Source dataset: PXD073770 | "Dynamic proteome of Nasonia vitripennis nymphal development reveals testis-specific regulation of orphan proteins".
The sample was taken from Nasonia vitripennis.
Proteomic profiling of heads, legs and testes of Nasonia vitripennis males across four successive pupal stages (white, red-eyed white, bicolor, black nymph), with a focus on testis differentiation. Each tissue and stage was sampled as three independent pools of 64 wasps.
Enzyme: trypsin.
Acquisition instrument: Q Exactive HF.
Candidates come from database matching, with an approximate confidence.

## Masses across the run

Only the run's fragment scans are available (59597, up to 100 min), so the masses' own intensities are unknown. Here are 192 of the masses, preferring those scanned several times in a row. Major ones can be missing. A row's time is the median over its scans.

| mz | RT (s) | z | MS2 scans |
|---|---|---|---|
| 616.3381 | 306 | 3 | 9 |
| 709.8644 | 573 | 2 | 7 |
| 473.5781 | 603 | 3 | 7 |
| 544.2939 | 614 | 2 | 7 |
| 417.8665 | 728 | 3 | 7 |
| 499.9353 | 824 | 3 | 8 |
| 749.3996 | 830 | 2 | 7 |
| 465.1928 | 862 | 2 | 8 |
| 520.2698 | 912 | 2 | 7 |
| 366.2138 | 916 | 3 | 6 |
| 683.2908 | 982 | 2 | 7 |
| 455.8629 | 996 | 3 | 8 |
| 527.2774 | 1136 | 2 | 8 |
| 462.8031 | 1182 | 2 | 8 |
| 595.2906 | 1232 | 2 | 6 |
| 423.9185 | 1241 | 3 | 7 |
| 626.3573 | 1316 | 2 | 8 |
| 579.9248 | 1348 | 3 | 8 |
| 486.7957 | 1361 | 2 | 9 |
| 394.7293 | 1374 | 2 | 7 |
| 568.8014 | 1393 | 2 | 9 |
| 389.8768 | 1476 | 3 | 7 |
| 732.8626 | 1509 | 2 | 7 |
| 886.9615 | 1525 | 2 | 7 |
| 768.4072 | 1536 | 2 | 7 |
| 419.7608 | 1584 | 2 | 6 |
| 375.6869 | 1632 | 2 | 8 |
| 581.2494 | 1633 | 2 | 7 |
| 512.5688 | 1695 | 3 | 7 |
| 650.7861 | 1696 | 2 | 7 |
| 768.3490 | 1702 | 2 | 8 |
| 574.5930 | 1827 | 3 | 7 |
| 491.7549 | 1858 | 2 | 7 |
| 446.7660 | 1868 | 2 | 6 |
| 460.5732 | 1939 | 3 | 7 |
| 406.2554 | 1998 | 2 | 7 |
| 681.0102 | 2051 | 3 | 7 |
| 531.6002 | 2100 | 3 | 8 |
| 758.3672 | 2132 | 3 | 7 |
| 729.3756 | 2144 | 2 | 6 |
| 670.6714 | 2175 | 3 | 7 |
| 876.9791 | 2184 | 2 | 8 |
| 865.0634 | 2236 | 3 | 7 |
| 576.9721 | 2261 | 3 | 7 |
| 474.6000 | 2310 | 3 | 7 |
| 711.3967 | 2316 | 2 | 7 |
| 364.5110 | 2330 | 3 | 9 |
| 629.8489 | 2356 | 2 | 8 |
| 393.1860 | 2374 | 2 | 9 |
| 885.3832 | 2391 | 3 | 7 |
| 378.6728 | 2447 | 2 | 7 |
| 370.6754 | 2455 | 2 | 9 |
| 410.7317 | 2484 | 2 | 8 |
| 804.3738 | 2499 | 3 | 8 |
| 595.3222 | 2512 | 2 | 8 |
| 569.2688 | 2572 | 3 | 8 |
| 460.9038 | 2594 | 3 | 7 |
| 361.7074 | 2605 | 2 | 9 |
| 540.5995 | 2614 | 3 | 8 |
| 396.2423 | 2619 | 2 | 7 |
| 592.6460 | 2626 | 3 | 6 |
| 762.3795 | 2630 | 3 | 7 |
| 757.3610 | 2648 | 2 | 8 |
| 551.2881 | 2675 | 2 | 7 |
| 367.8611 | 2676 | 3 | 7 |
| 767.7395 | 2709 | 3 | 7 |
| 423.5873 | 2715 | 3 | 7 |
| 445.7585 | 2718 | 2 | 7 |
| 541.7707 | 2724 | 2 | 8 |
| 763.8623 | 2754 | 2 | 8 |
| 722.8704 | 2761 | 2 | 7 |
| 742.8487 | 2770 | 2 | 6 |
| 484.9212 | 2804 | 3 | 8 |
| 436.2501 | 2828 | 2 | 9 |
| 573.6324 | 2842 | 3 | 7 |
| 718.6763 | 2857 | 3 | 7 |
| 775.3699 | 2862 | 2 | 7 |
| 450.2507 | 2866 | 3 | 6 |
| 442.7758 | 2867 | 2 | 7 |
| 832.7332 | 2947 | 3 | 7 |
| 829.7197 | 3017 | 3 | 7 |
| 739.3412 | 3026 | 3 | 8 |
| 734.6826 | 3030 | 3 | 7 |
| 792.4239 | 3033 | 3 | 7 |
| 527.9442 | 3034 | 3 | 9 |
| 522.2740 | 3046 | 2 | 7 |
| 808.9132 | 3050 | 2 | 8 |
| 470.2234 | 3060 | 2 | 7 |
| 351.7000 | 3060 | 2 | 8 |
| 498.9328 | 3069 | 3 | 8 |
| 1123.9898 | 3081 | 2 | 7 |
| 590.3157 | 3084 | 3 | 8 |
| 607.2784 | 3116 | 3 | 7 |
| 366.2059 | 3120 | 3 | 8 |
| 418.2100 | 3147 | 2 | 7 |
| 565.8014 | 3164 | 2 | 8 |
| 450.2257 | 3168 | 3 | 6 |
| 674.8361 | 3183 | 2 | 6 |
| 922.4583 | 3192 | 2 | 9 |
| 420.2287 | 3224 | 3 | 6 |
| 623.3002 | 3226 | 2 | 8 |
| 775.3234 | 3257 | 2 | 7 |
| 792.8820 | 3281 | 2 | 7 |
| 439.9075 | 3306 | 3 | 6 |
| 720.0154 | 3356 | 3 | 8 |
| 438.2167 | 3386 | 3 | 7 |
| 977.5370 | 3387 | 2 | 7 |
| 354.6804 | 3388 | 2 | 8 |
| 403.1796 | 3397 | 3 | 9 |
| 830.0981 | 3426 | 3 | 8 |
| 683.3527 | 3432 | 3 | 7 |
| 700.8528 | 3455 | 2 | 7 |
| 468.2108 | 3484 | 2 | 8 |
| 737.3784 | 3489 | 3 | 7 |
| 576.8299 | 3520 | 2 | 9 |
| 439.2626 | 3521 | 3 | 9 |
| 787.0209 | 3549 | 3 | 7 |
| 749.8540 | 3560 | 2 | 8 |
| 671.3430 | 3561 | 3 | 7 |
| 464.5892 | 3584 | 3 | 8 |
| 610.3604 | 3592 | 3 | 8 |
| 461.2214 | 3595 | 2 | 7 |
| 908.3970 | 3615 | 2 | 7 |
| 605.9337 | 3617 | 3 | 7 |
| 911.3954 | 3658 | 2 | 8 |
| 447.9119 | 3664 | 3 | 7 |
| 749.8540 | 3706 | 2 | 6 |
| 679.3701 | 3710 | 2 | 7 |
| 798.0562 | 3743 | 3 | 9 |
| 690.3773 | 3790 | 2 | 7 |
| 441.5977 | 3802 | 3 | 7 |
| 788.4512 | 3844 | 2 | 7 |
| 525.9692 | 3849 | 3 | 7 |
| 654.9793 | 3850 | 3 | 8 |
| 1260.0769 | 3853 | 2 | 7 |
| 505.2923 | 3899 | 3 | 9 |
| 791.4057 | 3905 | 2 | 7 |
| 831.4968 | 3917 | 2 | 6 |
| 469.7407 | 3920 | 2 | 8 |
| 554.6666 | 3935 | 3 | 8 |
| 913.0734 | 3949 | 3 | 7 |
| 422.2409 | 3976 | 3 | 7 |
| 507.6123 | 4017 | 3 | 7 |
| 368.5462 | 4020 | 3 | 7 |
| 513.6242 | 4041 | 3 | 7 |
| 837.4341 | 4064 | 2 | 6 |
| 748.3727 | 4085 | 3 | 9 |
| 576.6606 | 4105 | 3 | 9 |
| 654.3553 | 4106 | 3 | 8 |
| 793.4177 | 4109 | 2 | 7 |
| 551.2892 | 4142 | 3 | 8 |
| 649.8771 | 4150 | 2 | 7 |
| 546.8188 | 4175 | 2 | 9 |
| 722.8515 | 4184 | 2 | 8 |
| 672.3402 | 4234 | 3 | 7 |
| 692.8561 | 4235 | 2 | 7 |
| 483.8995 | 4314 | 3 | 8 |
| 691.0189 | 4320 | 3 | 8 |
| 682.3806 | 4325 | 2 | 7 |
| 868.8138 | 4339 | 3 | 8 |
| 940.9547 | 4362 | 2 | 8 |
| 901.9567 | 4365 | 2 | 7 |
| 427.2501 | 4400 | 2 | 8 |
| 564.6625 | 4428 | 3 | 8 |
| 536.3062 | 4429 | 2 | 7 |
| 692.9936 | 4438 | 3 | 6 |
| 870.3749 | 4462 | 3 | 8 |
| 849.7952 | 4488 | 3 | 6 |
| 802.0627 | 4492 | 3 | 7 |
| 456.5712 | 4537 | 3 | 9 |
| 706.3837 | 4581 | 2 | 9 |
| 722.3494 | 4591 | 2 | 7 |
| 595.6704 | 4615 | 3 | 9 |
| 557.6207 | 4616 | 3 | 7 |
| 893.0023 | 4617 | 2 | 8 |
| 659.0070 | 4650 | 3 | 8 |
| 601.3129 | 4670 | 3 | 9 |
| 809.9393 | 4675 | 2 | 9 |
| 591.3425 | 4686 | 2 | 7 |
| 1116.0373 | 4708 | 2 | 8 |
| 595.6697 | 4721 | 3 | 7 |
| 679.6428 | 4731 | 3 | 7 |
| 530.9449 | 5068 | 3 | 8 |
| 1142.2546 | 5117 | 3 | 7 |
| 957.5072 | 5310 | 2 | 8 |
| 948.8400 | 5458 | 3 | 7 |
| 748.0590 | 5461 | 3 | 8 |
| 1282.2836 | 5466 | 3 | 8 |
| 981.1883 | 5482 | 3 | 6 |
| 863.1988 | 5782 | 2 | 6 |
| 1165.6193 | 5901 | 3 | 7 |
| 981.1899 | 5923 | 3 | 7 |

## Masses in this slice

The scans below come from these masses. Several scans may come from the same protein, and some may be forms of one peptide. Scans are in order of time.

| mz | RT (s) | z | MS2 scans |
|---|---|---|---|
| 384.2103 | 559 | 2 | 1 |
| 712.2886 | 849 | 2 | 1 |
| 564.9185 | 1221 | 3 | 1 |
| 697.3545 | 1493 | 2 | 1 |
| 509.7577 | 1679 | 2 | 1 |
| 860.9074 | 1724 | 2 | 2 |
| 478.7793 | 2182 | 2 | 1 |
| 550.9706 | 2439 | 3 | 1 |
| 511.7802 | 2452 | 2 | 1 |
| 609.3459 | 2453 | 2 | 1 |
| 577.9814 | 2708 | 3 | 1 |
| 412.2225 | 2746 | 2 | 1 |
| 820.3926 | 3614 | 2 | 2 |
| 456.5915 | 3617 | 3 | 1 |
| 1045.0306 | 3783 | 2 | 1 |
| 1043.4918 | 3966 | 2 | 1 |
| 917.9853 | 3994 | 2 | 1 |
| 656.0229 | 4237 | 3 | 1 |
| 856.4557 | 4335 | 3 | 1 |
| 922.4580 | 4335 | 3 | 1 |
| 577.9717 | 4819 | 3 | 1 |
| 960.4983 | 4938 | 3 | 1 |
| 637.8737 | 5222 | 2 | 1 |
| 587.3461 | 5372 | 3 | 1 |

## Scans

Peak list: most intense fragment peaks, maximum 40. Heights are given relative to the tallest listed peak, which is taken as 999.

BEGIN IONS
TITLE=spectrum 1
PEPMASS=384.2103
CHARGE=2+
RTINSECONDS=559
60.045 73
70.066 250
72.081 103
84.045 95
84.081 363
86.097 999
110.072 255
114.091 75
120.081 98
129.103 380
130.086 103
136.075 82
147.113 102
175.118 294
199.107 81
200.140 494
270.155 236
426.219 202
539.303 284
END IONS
Proposed peptides: unassigned

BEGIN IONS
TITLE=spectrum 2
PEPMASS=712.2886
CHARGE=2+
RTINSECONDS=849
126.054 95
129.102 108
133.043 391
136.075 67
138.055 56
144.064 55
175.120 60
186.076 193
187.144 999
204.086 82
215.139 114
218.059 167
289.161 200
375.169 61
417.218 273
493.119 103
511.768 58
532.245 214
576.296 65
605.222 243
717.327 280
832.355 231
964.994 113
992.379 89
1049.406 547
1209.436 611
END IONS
Proposed peptides:
#1 TIC[+57.0215]GC[+57.0215]DGQDQGGR (very high)
Source protein: Uncharacterized protein (100123519, A0A7M7HB81)
Interpreted peaks: 133.04: immonium C(cam) | 175.12: y1 | 187.14: a2 | 215.14: b2 | 218.06: internal C[+57.0215]G | 289.16: y3 | 375.17: b3 | 417.22: y4 | 493.12: internal C[+57.0215]GC[+57.0215]D | 532.25: y5 | 605.22: y11++ | 717.33: y7 | 832.36: y8 | 992.38: y9 | 1049.41: y10 | 1209.44: y11

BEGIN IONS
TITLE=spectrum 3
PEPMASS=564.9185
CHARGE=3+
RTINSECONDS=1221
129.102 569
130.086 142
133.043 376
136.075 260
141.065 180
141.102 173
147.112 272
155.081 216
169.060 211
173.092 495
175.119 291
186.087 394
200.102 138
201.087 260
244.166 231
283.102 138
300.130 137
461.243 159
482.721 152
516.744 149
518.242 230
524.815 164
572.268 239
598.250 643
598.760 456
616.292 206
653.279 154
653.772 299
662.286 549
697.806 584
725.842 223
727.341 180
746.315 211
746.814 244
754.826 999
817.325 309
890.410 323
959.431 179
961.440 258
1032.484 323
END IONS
Proposed peptides:
#1 AEC[+57.0215]TAQAAYEHTQGR (very high)
Source protein: Malic enzyme (A0A7M7TDU5)
Interpreted peaks: 133.04: immonium C(cam) | 136.08: immonium Y | 173.09: a2 | 175.12: y1 | 201.09: b2 | 461.24: y4 | 516.74: y9++ | 572.27: y10-NH3++ | 616.29: y11++ | 727.34: y6 | 890.41: y7 | 961.44: y8 | 1032.48: y9

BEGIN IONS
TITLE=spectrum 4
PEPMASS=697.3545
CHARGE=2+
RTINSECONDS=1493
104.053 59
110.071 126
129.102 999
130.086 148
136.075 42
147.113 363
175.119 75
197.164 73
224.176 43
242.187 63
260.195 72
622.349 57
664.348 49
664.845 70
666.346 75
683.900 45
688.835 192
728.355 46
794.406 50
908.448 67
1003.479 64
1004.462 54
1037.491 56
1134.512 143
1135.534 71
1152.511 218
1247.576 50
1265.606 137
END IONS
Proposed peptides:
#1 KLDENQTSSMIK (very high)
Source protein: Uncharacterized protein (100123519, A0A7M7HB81)
Interpreted peaks: 104.05: immonium M | 129.10: y1-H2O | 130.09: y1-NH3 | 147.11: y1 | 224.18: b2-H2O | 242.19: b2 | 260.20: y2 | 666.35: y6 | 688.84: parent-NH3++ | 728.36: b6 | 794.41: y7 | 908.45: y8 | 1003.48: b9 | 1037.49: y9 | 1134.51: b10 | 1152.51: y10 | 1247.58: b11 | 1265.61: y11

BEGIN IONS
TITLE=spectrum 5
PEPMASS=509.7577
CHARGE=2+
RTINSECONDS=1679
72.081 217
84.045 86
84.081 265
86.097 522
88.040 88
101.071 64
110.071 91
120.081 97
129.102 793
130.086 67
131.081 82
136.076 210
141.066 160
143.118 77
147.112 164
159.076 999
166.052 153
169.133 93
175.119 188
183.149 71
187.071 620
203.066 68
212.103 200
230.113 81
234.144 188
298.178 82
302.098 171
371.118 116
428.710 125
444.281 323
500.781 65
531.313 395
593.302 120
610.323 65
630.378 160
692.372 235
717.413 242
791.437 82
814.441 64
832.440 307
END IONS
Proposed peptides: no confident match

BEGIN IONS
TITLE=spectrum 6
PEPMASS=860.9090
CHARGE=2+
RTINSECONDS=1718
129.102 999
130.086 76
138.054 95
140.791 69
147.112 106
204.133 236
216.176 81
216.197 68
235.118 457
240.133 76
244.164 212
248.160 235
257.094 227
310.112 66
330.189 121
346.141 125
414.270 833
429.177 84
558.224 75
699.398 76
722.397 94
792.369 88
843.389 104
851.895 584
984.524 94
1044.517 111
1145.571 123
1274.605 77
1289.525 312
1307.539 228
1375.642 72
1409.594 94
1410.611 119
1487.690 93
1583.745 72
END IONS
Proposed peptides:
#1 HPLC[+57.0215]NDDANGNVPLGK (high)
Source protein: Chitin-binding type-2 domain-containing protein (100124076, A0A7M7TAN1)
Interpreted peaks: 129.10: y1-H2O | 130.09: y1-NH3 | 147.11: y1 | 204.13: y2 | 235.12: b2 | 330.19: b3-H2O | 414.27: y4 | 792.37: y15++ | 851.90: parent-H2O++ | 1289.53: b12-H2O | 1307.54: b12 | 1583.75: y15

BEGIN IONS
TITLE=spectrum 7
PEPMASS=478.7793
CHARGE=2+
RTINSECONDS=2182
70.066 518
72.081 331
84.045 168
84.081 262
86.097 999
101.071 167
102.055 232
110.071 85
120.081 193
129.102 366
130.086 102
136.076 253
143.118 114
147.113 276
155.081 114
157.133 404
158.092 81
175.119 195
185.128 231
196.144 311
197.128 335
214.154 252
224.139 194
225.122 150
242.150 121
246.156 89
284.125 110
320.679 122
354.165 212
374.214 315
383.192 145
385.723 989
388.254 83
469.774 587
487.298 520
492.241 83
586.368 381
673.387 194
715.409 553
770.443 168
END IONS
Proposed peptides:
#1 QLEVIQAR (very high)
Source protein: RNA helicase (100124197, A0A7M7IVC4)
Interpreted peaks: 72.08: immonium V | 84.05: immonium E-H2O | 86.10: immonium L/I | 101.07: a1 | 102.06: immonium E | 158.09: y1-NH3 | 175.12: y1 | 214.15: a2 | 224.14: b2-H2O | 225.12: b2-NH3 | 242.15: b2 | 246.16: y2 | 354.17: b3-NH3 | 374.21: y3 | 469.77: parent-H2O++ | 487.30: y4 | 586.37: y5 | 715.41: y6

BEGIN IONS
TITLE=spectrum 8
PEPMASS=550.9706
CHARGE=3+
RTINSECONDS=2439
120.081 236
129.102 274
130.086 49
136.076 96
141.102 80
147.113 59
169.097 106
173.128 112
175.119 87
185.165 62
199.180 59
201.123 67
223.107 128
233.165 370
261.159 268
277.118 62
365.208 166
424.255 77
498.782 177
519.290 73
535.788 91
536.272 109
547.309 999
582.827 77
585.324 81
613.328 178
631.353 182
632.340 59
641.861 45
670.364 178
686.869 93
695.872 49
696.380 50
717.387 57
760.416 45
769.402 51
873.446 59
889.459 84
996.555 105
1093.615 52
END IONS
Proposed peptides:
#1 IFEPAPPTKPNGGIGR (very high)
Source protein: RNA helicase (100124197, A0A7M7IVC4)
Interpreted peaks: 120.08: immonium F | 141.10: internal PA-CO | 169.10: internal PA | 175.12: y1 | 233.17: a2 | 261.16: b2 | 277.12: internal FE | 424.26: internal PPTK | 498.78: y10++ | 547.31: y11++ | 582.83: y12++ | 631.35: y13++ | 670.36: y7 | 686.87: y14-H2O++ | 695.87: y14++ | 769.40: y15++ | 996.56: y10 | 1093.62: y11

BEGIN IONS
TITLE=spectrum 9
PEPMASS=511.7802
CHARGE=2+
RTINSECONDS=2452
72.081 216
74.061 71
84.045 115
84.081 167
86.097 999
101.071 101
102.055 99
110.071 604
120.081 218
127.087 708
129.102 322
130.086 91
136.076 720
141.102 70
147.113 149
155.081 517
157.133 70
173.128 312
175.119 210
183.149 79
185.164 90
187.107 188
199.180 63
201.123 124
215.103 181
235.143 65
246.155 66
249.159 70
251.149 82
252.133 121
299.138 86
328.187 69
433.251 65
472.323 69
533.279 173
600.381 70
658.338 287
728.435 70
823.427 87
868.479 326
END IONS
Proposed peptides:
#1 GPPLPIDGEK (high)
Source protein: Ras suppressor protein 1 (100121535, A0A7M7G6H9)
Interpreted peaks: 84.05: immonium E-H2O | 84.08: immonium K-NH3 | 86.10: immonium L/I | 102.06: immonium E | 127.09: a2 | 129.10: y1-H2O | 130.09: y1-NH3 | 147.11: y1 | 155.08: b2 | 252.13: b3 | 658.34: y6 | 868.48: y8

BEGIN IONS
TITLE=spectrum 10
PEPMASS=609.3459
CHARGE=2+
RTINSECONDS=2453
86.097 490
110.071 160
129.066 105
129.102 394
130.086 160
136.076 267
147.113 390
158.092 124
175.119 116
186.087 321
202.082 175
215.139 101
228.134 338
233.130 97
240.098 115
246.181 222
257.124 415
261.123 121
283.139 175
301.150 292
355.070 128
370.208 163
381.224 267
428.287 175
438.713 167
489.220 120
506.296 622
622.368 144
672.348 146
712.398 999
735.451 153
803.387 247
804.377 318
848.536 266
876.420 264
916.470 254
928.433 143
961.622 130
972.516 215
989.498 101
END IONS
Proposed peptides:
#1 RIEVVDPYVK (high)
Source protein: RNA helicase (100124197, A0A7M7IVC4)
Interpreted peaks: 86.10: immonium L/I | 129.10: y1-H2O | 130.09: y1-NH3 | 136.08: immonium Y | 147.11: y1 | 246.18: y2 | 381.22: b3-H2O | 506.30: y4 | 712.40: b6 | 972.52: b8
Probably mixed in: NAAIIIGHPALK (2+), giving 186.09: b2 | 257.12: b3 | 370.21: b4 | 428.29: y4 | 622.37: y6 | 735.45: y7 | 848.54: y8 | 961.62: y9

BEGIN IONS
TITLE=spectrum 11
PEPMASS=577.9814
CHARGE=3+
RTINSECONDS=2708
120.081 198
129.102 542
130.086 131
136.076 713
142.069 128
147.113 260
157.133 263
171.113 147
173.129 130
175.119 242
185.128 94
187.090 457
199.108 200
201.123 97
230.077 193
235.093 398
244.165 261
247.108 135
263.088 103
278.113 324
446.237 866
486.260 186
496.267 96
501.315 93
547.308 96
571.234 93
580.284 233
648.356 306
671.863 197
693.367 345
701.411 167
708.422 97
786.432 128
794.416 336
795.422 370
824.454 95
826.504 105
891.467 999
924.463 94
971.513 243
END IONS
Proposed peptides:
#1 QTTEELSQLSLKEPK selected as M+1 (low)
Source protein: Uncharacterized protein (100123519, A0A7M7HB81), if the peptide is right
Interpreted peaks: 129.10: y1-H2O | 130.09: y1-NH3 | 147.11: y1 | 244.17: y2 | 571.23: b5-H2O | 701.41: y6

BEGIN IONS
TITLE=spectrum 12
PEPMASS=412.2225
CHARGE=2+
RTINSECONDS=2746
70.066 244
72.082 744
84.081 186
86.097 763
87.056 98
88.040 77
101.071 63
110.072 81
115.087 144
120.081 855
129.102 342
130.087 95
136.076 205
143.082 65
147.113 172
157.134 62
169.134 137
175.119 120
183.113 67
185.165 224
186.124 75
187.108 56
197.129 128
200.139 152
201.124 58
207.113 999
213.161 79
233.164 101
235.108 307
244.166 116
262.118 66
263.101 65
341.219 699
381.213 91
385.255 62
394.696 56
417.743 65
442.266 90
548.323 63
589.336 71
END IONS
Proposed peptides:
#1 SFFTPPK (very high)
Source protein: Uncharacterized protein (100123519, A0A7M7HB81)
Interpreted peaks: 70.07: immonium P | 84.08: immonium K-NH3 | 120.08: immonium F | 129.10: y1-H2O | 130.09: y1-NH3 | 147.11: y1 | 207.11: a2 | 235.11: b2 | 244.17: y2 | 341.22: y3 | 442.27: y4 | 589.34: y5

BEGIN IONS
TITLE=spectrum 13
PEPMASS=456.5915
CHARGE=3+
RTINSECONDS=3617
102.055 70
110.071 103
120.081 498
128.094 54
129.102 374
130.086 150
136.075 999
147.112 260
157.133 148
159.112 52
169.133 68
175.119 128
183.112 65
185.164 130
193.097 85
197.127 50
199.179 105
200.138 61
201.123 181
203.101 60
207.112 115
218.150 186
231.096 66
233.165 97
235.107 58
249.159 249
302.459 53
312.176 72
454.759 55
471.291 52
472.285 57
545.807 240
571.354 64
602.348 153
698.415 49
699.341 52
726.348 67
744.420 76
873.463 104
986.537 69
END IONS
Proposed peptides:
#1 YLMRPVFLEAK selected as M+1 (high)
Source protein: Uncharacterized protein (100123519, A0A7M7HB81)
Interpreted peaks: 102.06: immonium E | 120.08: immonium F | 129.10: y1-H2O | 130.09: y1-NH3 | 136.08: immonium Y | 147.11: y1 | 169.13: internal PV-CO | 197.13: internal PV | 200.14: y2-H2O | 201.12: y2-NH3 | 218.15: y2 | 249.16: a2 | 471.29: y8-H2O++ | 545.81: y9++ | 602.35: y10++

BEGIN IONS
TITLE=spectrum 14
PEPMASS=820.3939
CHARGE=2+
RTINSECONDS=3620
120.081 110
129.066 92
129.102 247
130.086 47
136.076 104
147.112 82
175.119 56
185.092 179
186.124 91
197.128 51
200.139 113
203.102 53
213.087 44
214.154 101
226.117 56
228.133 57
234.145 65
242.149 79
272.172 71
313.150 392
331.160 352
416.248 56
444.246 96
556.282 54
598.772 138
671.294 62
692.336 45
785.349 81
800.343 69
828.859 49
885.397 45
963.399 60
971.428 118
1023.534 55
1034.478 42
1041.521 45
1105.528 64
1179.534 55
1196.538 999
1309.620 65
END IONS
Proposed peptides:
#1 TTQIPQWC[+57.0215]VEYSK (very high)
Source protein: RNA helicase (100124197, A0A7M7IVC4)
Interpreted peaks: 129.10: y1-H2O | 130.09: y1-NH3 | 136.08: immonium Y | 147.11: y1 | 185.09: b2-H2O | 203.10: b2 | 214.15: internal QI-CO | 226.12: internal PQ | 234.15: y2 | 242.15: internal QI | 313.15: b3-H2O | 331.16: b3 | 416.25: a4 | 444.25: b4 | 598.77: y9++ | 671.29: internal PQWC[+57.0215]V | 785.35: y6 | 800.34: internal PQWC[+57.0215]VE | 971.43: y7 | 1196.54: y9 | 1309.62: y10

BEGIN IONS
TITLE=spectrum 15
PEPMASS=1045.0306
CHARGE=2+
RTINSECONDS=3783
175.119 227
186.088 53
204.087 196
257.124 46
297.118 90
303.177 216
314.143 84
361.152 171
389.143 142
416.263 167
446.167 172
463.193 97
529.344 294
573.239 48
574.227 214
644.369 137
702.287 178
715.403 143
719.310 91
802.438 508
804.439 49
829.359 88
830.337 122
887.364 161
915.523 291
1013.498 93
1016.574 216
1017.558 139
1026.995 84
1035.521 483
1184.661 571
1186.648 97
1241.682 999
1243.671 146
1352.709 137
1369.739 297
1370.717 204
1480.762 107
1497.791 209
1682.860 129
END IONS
Proposed peptides:
#1 QGGYGQQQGPATLSADLIQR selected as M+1 (very high)
Source protein: Uncharacterized protein (100123519, A0A7M7HB81)
Interpreted peaks: 175.12: y1 | 186.09: b2 | 257.12: internal QQ | 303.18: y2 | 314.14: internal GQQ | 389.14: b4-NH3 | 416.26: y3 | 446.17: b5-NH3 | 463.19: b5 | 529.34: y4 | 573.24: b6-H2O | 574.23: b6-NH3 | 644.37: y5 | 702.29: b7-NH3 | 715.40: y6 | 719.31: b7 | 802.44: y7 | 804.44: y15-H2O++ | 829.36: b8-H2O | 830.34: b8-NH3 | 887.36: b9-NH3 | 915.52: y8 | 1016.57: y9 | 1035.52: parent-H2O++ | 1184.66: y11 | 1241.68: y12 | 1352.71: y13-NH3 | 1369.74: y13 | 1480.76: y14-NH3 | 1497.79: y14 | 1682.86: y16

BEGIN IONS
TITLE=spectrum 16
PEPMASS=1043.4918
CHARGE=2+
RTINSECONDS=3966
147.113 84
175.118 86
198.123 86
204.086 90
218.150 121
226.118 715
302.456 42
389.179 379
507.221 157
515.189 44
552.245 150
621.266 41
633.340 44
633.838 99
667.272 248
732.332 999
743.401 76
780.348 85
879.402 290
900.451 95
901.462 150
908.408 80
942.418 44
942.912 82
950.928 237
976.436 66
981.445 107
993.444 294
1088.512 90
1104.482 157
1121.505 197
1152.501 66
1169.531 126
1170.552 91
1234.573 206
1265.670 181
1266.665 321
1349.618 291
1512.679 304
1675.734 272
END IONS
Proposed peptides:
#1 IAPQYYDLQNFPQC[+57.0215]EAK selected as M+1 (very high)
Source protein: RNA helicase (100124197, A0A7M7IVC4)
Interpreted peaks: 147.11: y1 | 198.12: internal PQ-CO | 218.15: y2 | 226.12: internal PQ | 389.18: internal PQY | 507.22: y4 | 515.19: internal PQC[+57.0215]E | 552.25: y9-H2O++ | 667.27: internal PQYYD | 732.33: y6 | 879.40: y7 | 942.42: y15-NH3++ | 942.91: y15-NH3++ 13C | 950.93: y15++ | 993.44: y8 | 1104.48: y9-NH3 | 1121.51: y9 | 1349.62: y11 | 1512.68: y12 | 1675.73: y13

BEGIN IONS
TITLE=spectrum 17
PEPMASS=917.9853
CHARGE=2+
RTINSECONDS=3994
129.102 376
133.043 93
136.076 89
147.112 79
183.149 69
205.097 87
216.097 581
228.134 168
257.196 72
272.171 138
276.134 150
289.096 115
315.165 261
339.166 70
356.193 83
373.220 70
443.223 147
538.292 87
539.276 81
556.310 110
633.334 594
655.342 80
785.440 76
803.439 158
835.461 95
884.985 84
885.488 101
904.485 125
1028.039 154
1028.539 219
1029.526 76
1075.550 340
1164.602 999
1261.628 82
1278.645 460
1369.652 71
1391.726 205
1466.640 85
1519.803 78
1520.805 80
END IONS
Proposed peptides:
#1 SQVQLNPYTGLPYTPR selected as M+1 (very high)
Source protein: RNA helicase (100124197, A0A7M7IVC4)
Interpreted peaks: 136.08: immonium Y | 216.10: b2 | 228.13: internal QV | 272.17: y2 | 315.17: b3 | 356.19: y3-NH3 | 373.22: y3 | 443.22: b4 | 538.29: b5-H2O | 539.28: b5-NH3 | 556.31: b5 | 633.33: y5 | 803.44: y7 | 904.49: y8 | 1164.60: y10 | 1261.63: y11-NH3 | 1278.65: y11 | 1391.73: y12

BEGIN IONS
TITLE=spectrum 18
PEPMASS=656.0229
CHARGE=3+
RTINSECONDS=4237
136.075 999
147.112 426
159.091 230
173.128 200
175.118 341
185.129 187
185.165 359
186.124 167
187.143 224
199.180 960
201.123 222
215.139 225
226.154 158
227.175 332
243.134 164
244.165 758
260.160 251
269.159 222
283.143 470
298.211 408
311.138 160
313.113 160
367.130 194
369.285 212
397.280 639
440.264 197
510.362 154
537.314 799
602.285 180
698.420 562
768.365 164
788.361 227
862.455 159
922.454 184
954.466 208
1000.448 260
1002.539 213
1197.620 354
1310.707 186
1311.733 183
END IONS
Proposed peptides:
#1 IIENSVIFDAHQELLPK (high)
Source protein: Large ribosomal subunit protein mL37 (100120662, A0A7M6UN81)
Interpreted peaks: 147.11: y1 | 199.18: a2 | 226.15: y2-H2O | 227.18: b2 | 244.17: y2 | 1197.62: y10 | 1310.71: y11

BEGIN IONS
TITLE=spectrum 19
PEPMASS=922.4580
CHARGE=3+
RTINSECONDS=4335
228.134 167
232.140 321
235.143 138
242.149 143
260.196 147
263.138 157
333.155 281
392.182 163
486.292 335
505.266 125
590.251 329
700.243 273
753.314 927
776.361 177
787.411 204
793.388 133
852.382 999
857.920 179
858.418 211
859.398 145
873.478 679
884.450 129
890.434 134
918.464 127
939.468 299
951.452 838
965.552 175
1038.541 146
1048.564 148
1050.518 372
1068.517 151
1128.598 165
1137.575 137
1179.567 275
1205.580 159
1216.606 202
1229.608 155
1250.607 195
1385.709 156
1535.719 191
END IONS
Proposed peptides:
#1 NAFSAGDLPIKDPSTAEVVVYNEDGR selected as M+1 (high)
Source protein: Uncharacterized protein (100123519, A0A7M7HB81)
Interpreted peaks: 232.14: y2 | 235.14: internal VY-CO | 263.14: internal VY | 333.16: b3 | 590.25: y5 | 753.31: y6 | 776.36: b8 | 793.39: b16++ | 852.38: y7 | 857.92: b17++ | 858.42: b17++ 13C | 951.45: y8 | 1050.52: y9 | 1137.58: y21++ | 1179.57: y10 | 1216.61: y23++ | 1229.61: b12 | 1250.61: y11 | 1535.72: y14

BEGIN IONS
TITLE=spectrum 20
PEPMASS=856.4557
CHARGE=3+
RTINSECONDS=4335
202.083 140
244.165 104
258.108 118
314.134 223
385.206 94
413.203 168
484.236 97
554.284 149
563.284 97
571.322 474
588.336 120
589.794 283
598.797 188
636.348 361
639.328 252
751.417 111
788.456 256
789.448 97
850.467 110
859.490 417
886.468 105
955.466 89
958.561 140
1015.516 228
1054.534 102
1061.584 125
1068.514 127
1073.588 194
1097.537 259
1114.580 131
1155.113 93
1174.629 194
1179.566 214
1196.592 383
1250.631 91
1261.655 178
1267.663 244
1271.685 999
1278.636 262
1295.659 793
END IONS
Proposed peptides: unidentified
Part of the spectrum fits: QESTPPRETVAVPTDVASLEAAVAK (3+), giving 258.11: b2 | 588.34: y6 | 788.46: y8 | 859.49: y9 | 958.56: y10 | 1073.59: y11 | 1174.63: y12 | 1196.59: b11 | 1271.69: y13 | 1295.66: b12

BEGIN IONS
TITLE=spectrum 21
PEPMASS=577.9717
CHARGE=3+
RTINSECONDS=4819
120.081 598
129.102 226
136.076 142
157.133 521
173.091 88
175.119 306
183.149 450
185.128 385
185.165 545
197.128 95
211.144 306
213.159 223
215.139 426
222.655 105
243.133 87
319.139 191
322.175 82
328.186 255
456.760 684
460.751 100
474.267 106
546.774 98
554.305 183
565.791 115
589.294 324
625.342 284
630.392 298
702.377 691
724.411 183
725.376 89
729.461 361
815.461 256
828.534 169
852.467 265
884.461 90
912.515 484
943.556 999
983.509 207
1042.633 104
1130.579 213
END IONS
Proposed peptides:
#1 ALVNGFFMQVAHLER (very high)
Source protein: RNA helicase (100124197, A0A7M7IVC4)
Interpreted peaks: 120.08: immonium F | 157.13: a2 | 175.12: y1 | 185.13: b2 | 319.14: internal NGF | 554.31: y4 | 565.79: y9++ | 625.34: y5 | 724.41: y6 | 852.47: y7 | 983.51: y8 | 1130.58: y9
Probably mixed in: IVDVVTQLLR (2+), giving 213.16: b2 | 328.19: b3 | 630.39: y5 | 729.46: y6 | 828.53: y7 | 943.56: y8

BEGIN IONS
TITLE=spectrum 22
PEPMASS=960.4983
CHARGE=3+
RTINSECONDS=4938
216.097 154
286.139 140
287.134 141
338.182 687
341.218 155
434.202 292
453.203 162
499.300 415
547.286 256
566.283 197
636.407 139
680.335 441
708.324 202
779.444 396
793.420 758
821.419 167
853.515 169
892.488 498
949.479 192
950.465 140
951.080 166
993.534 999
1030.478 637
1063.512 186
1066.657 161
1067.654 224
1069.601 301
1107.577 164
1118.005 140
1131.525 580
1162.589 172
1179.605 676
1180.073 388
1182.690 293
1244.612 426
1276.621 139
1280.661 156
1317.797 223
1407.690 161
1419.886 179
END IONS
Proposed peptides:
#1 ASQFIKPSPLIGEDNTWTVLNLDYR selected as M+2 (high)
#2 ASQFIKPSPLIGEDN[+0.9840]TWTVLNLDYR selected as M+1 (very low)
Source protein: Uncharacterized protein (100123519, A0A7M7HB81)
Interpreted peaks, assuming the first: 216.10: internal SQ | 287.13: b3 | 338.18: y2 | 341.22: internal LNL | 434.20: b4 | 547.29: b5 | 680.34: y5 | 793.42: y6 | 892.49: y7 | 993.53: y8 | 1069.60: b10 | 1162.59: y9-NH3 | 1179.61: y9 | 1182.69: b11 | 1280.66: y10

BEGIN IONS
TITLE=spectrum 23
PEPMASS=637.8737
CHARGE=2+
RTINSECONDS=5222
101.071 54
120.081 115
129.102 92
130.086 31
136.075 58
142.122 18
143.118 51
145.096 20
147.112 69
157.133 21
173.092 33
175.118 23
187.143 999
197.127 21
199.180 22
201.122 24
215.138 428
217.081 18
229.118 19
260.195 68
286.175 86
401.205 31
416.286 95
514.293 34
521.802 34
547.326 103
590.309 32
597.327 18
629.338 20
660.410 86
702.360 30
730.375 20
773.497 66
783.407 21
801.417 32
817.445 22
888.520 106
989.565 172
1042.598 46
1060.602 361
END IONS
Proposed peptides:
#1 TLATDLLMGVLK (very high)
Source protein: RNA helicase (100124197, A0A7M7IVC4)
Interpreted peaks: 129.10: y1-H2O | 130.09: y1-NH3 | 145.10: internal AT-CO | 147.11: y1 | 173.09: internal AT | 187.14: a2 | 197.13: b2-H2O | 201.12: internal DL-CO | 215.14: b2 | 217.08: internal TD | 229.12: internal DL | 260.20: y2 | 286.18: b3 | 401.21: internal LATD | 416.29: y4 | 521.80: y10-H2O++ | 547.33: y5 | 597.33: b6-H2O | 660.41: y6 | 773.50: y7 | 888.52: y8 | 989.57: y9 | 1042.60: y10-H2O | 1060.60: y10

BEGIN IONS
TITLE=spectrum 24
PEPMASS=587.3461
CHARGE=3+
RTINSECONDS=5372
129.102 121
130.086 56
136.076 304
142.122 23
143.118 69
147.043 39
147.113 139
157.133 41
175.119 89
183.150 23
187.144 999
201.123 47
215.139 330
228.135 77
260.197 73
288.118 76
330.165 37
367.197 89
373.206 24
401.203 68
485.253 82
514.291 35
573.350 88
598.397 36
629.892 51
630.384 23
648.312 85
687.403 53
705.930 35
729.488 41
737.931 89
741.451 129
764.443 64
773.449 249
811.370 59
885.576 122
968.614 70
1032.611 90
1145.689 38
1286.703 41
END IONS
Relative to scan 23, this peptide measures about 485.28 Da heavier. Shared peaks include that scan's b2, y1 and y2. Moved by the same mass: scan 23's y5 to 1032.61 (y9 here), y6 to 1145.69 (y10 here).
Proposed peptides:
#1 TLATDLLM[+15.9949]GVLKEVIK (very high)
Source protein: RNA helicase (100124197, A0A7M7IVC4)
Interpreted peaks: 129.10: y1-H2O | 130.09: y1-NH3 | 147.11: y1 | 187.14: a2 | 215.14: b2 | 260.20: y2 | 288.12: internal ATD | 330.17: internal TDL | 401.20: internal LATD | 573.35: y10++ | 598.40: y5-H2O | 629.89: y11++ | 687.40: y12++ | 705.93: y13-CH4SO++ | 729.49: y6 | 737.93: y13++ | 741.45: y14-CH4SO++ | 764.44: y14-H2O++ | 773.45: y14++ | 885.58: y8 | 968.61: y9-CH4SO | 1032.61: y9 | 1145.69: y10

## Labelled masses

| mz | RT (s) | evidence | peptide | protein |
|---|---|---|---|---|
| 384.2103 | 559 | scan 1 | no label | - |
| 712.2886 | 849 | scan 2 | TIC[+57.0215]GC[+57.0215]DGQDQGGR | Uncharacterized protein (A0A7M7HB81) |
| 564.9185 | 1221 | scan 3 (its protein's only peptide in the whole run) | AEC[+57.0215]TAQAAYEHTQGR | Malic enzyme (A0A7M7TDU5) (rests on one peptide) |
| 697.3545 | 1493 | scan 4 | KLDENQTSSMIK | Uncharacterized protein (A0A7M7HB81) |
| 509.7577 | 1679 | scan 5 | no label | - |
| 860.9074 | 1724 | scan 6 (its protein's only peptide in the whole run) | HPLC[+57.0215]NDDANGNVPLGK | Chitin-binding type-2 domain-containing protein (A0A7M7TAN1) (rests on one peptide) |
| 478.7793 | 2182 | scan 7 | QLEVIQAR | RNA helicase (A0A7M7IVC4) |
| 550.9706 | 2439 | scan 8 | IFEPAPPTKPNGGIGR | RNA helicase (A0A7M7IVC4) |
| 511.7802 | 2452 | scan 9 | GPPLPIDGEK | Ras suppressor protein 1 (A0A7M7G6H9) |
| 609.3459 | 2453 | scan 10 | RIEVVDPYVK | RNA helicase (A0A7M7IVC4) |
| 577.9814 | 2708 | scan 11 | QTTEELSQLSLKEPK selected as M+1 (uncertain) | Uncharacterized protein (A0A7M7HB81), if the peptide is right |
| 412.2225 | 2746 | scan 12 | SFFTPPK | Uncharacterized protein (A0A7M7HB81) |
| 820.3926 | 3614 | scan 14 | TTQIPQWC[+57.0215]VEYSK | RNA helicase (A0A7M7IVC4) |
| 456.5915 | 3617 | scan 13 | YLMRPVFLEAK selected as M+1 | Uncharacterized protein (A0A7M7HB81) |
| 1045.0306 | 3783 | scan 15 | QGGYGQQQGPATLSADLIQR selected as M+1 | Uncharacterized protein (A0A7M7HB81) |
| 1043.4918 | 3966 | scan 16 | IAPQYYDLQNFPQC[+57.0215]EAK selected as M+1 | RNA helicase (A0A7M7IVC4) |
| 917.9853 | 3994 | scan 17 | SQVQLNPYTGLPYTPR selected as M+1 | RNA helicase (A0A7M7IVC4) |
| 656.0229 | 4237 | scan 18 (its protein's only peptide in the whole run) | IIENSVIFDAHQELLPK | Large ribosomal subunit protein mL37 (A0A7M6UN81) (rests on one peptide) |
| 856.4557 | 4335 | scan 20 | no label | - |
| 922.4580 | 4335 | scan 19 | NAFSAGDLPIKDPSTAEVVVYNEDGR selected as M+1 | Uncharacterized protein (A0A7M7HB81) |
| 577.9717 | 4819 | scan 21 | ALVNGFFMQVAHLER | RNA helicase (A0A7M7IVC4) |
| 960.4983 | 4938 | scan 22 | ASQFIKPSPLIGEDNTWTVLNLDYR selected as M+2 | Uncharacterized protein (A0A7M7HB81) |
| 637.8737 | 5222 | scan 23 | TLATDLLMGVLK | RNA helicase (A0A7M7IVC4) |
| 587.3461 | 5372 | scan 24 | TLATDLLM[+15.9949]GVLKEVIK | RNA helicase (A0A7M7IVC4) |

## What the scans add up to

- Scans 2, 4, 12, 13, 15, 19 and 22: 7 peptides of Uncharacterized protein (100123519, A0A7M7HB81). These scans cover residues 261-271, 287-312, 369-375, 424-436, 448-467, 565-576 and 644-668 of its 1060 residues. Scan 11 may belong here too.
- Scans 7, 8, 10, 14, 16, 17, 21, 23 and 24: 9 peptides of RNA helicase (100124197, A0A7M7IVC4). These scans cover residues 5-14, 39-54, 95-107, 192-207, 326-341, 618-632, 687-703 and 705-712 of its 722 residues.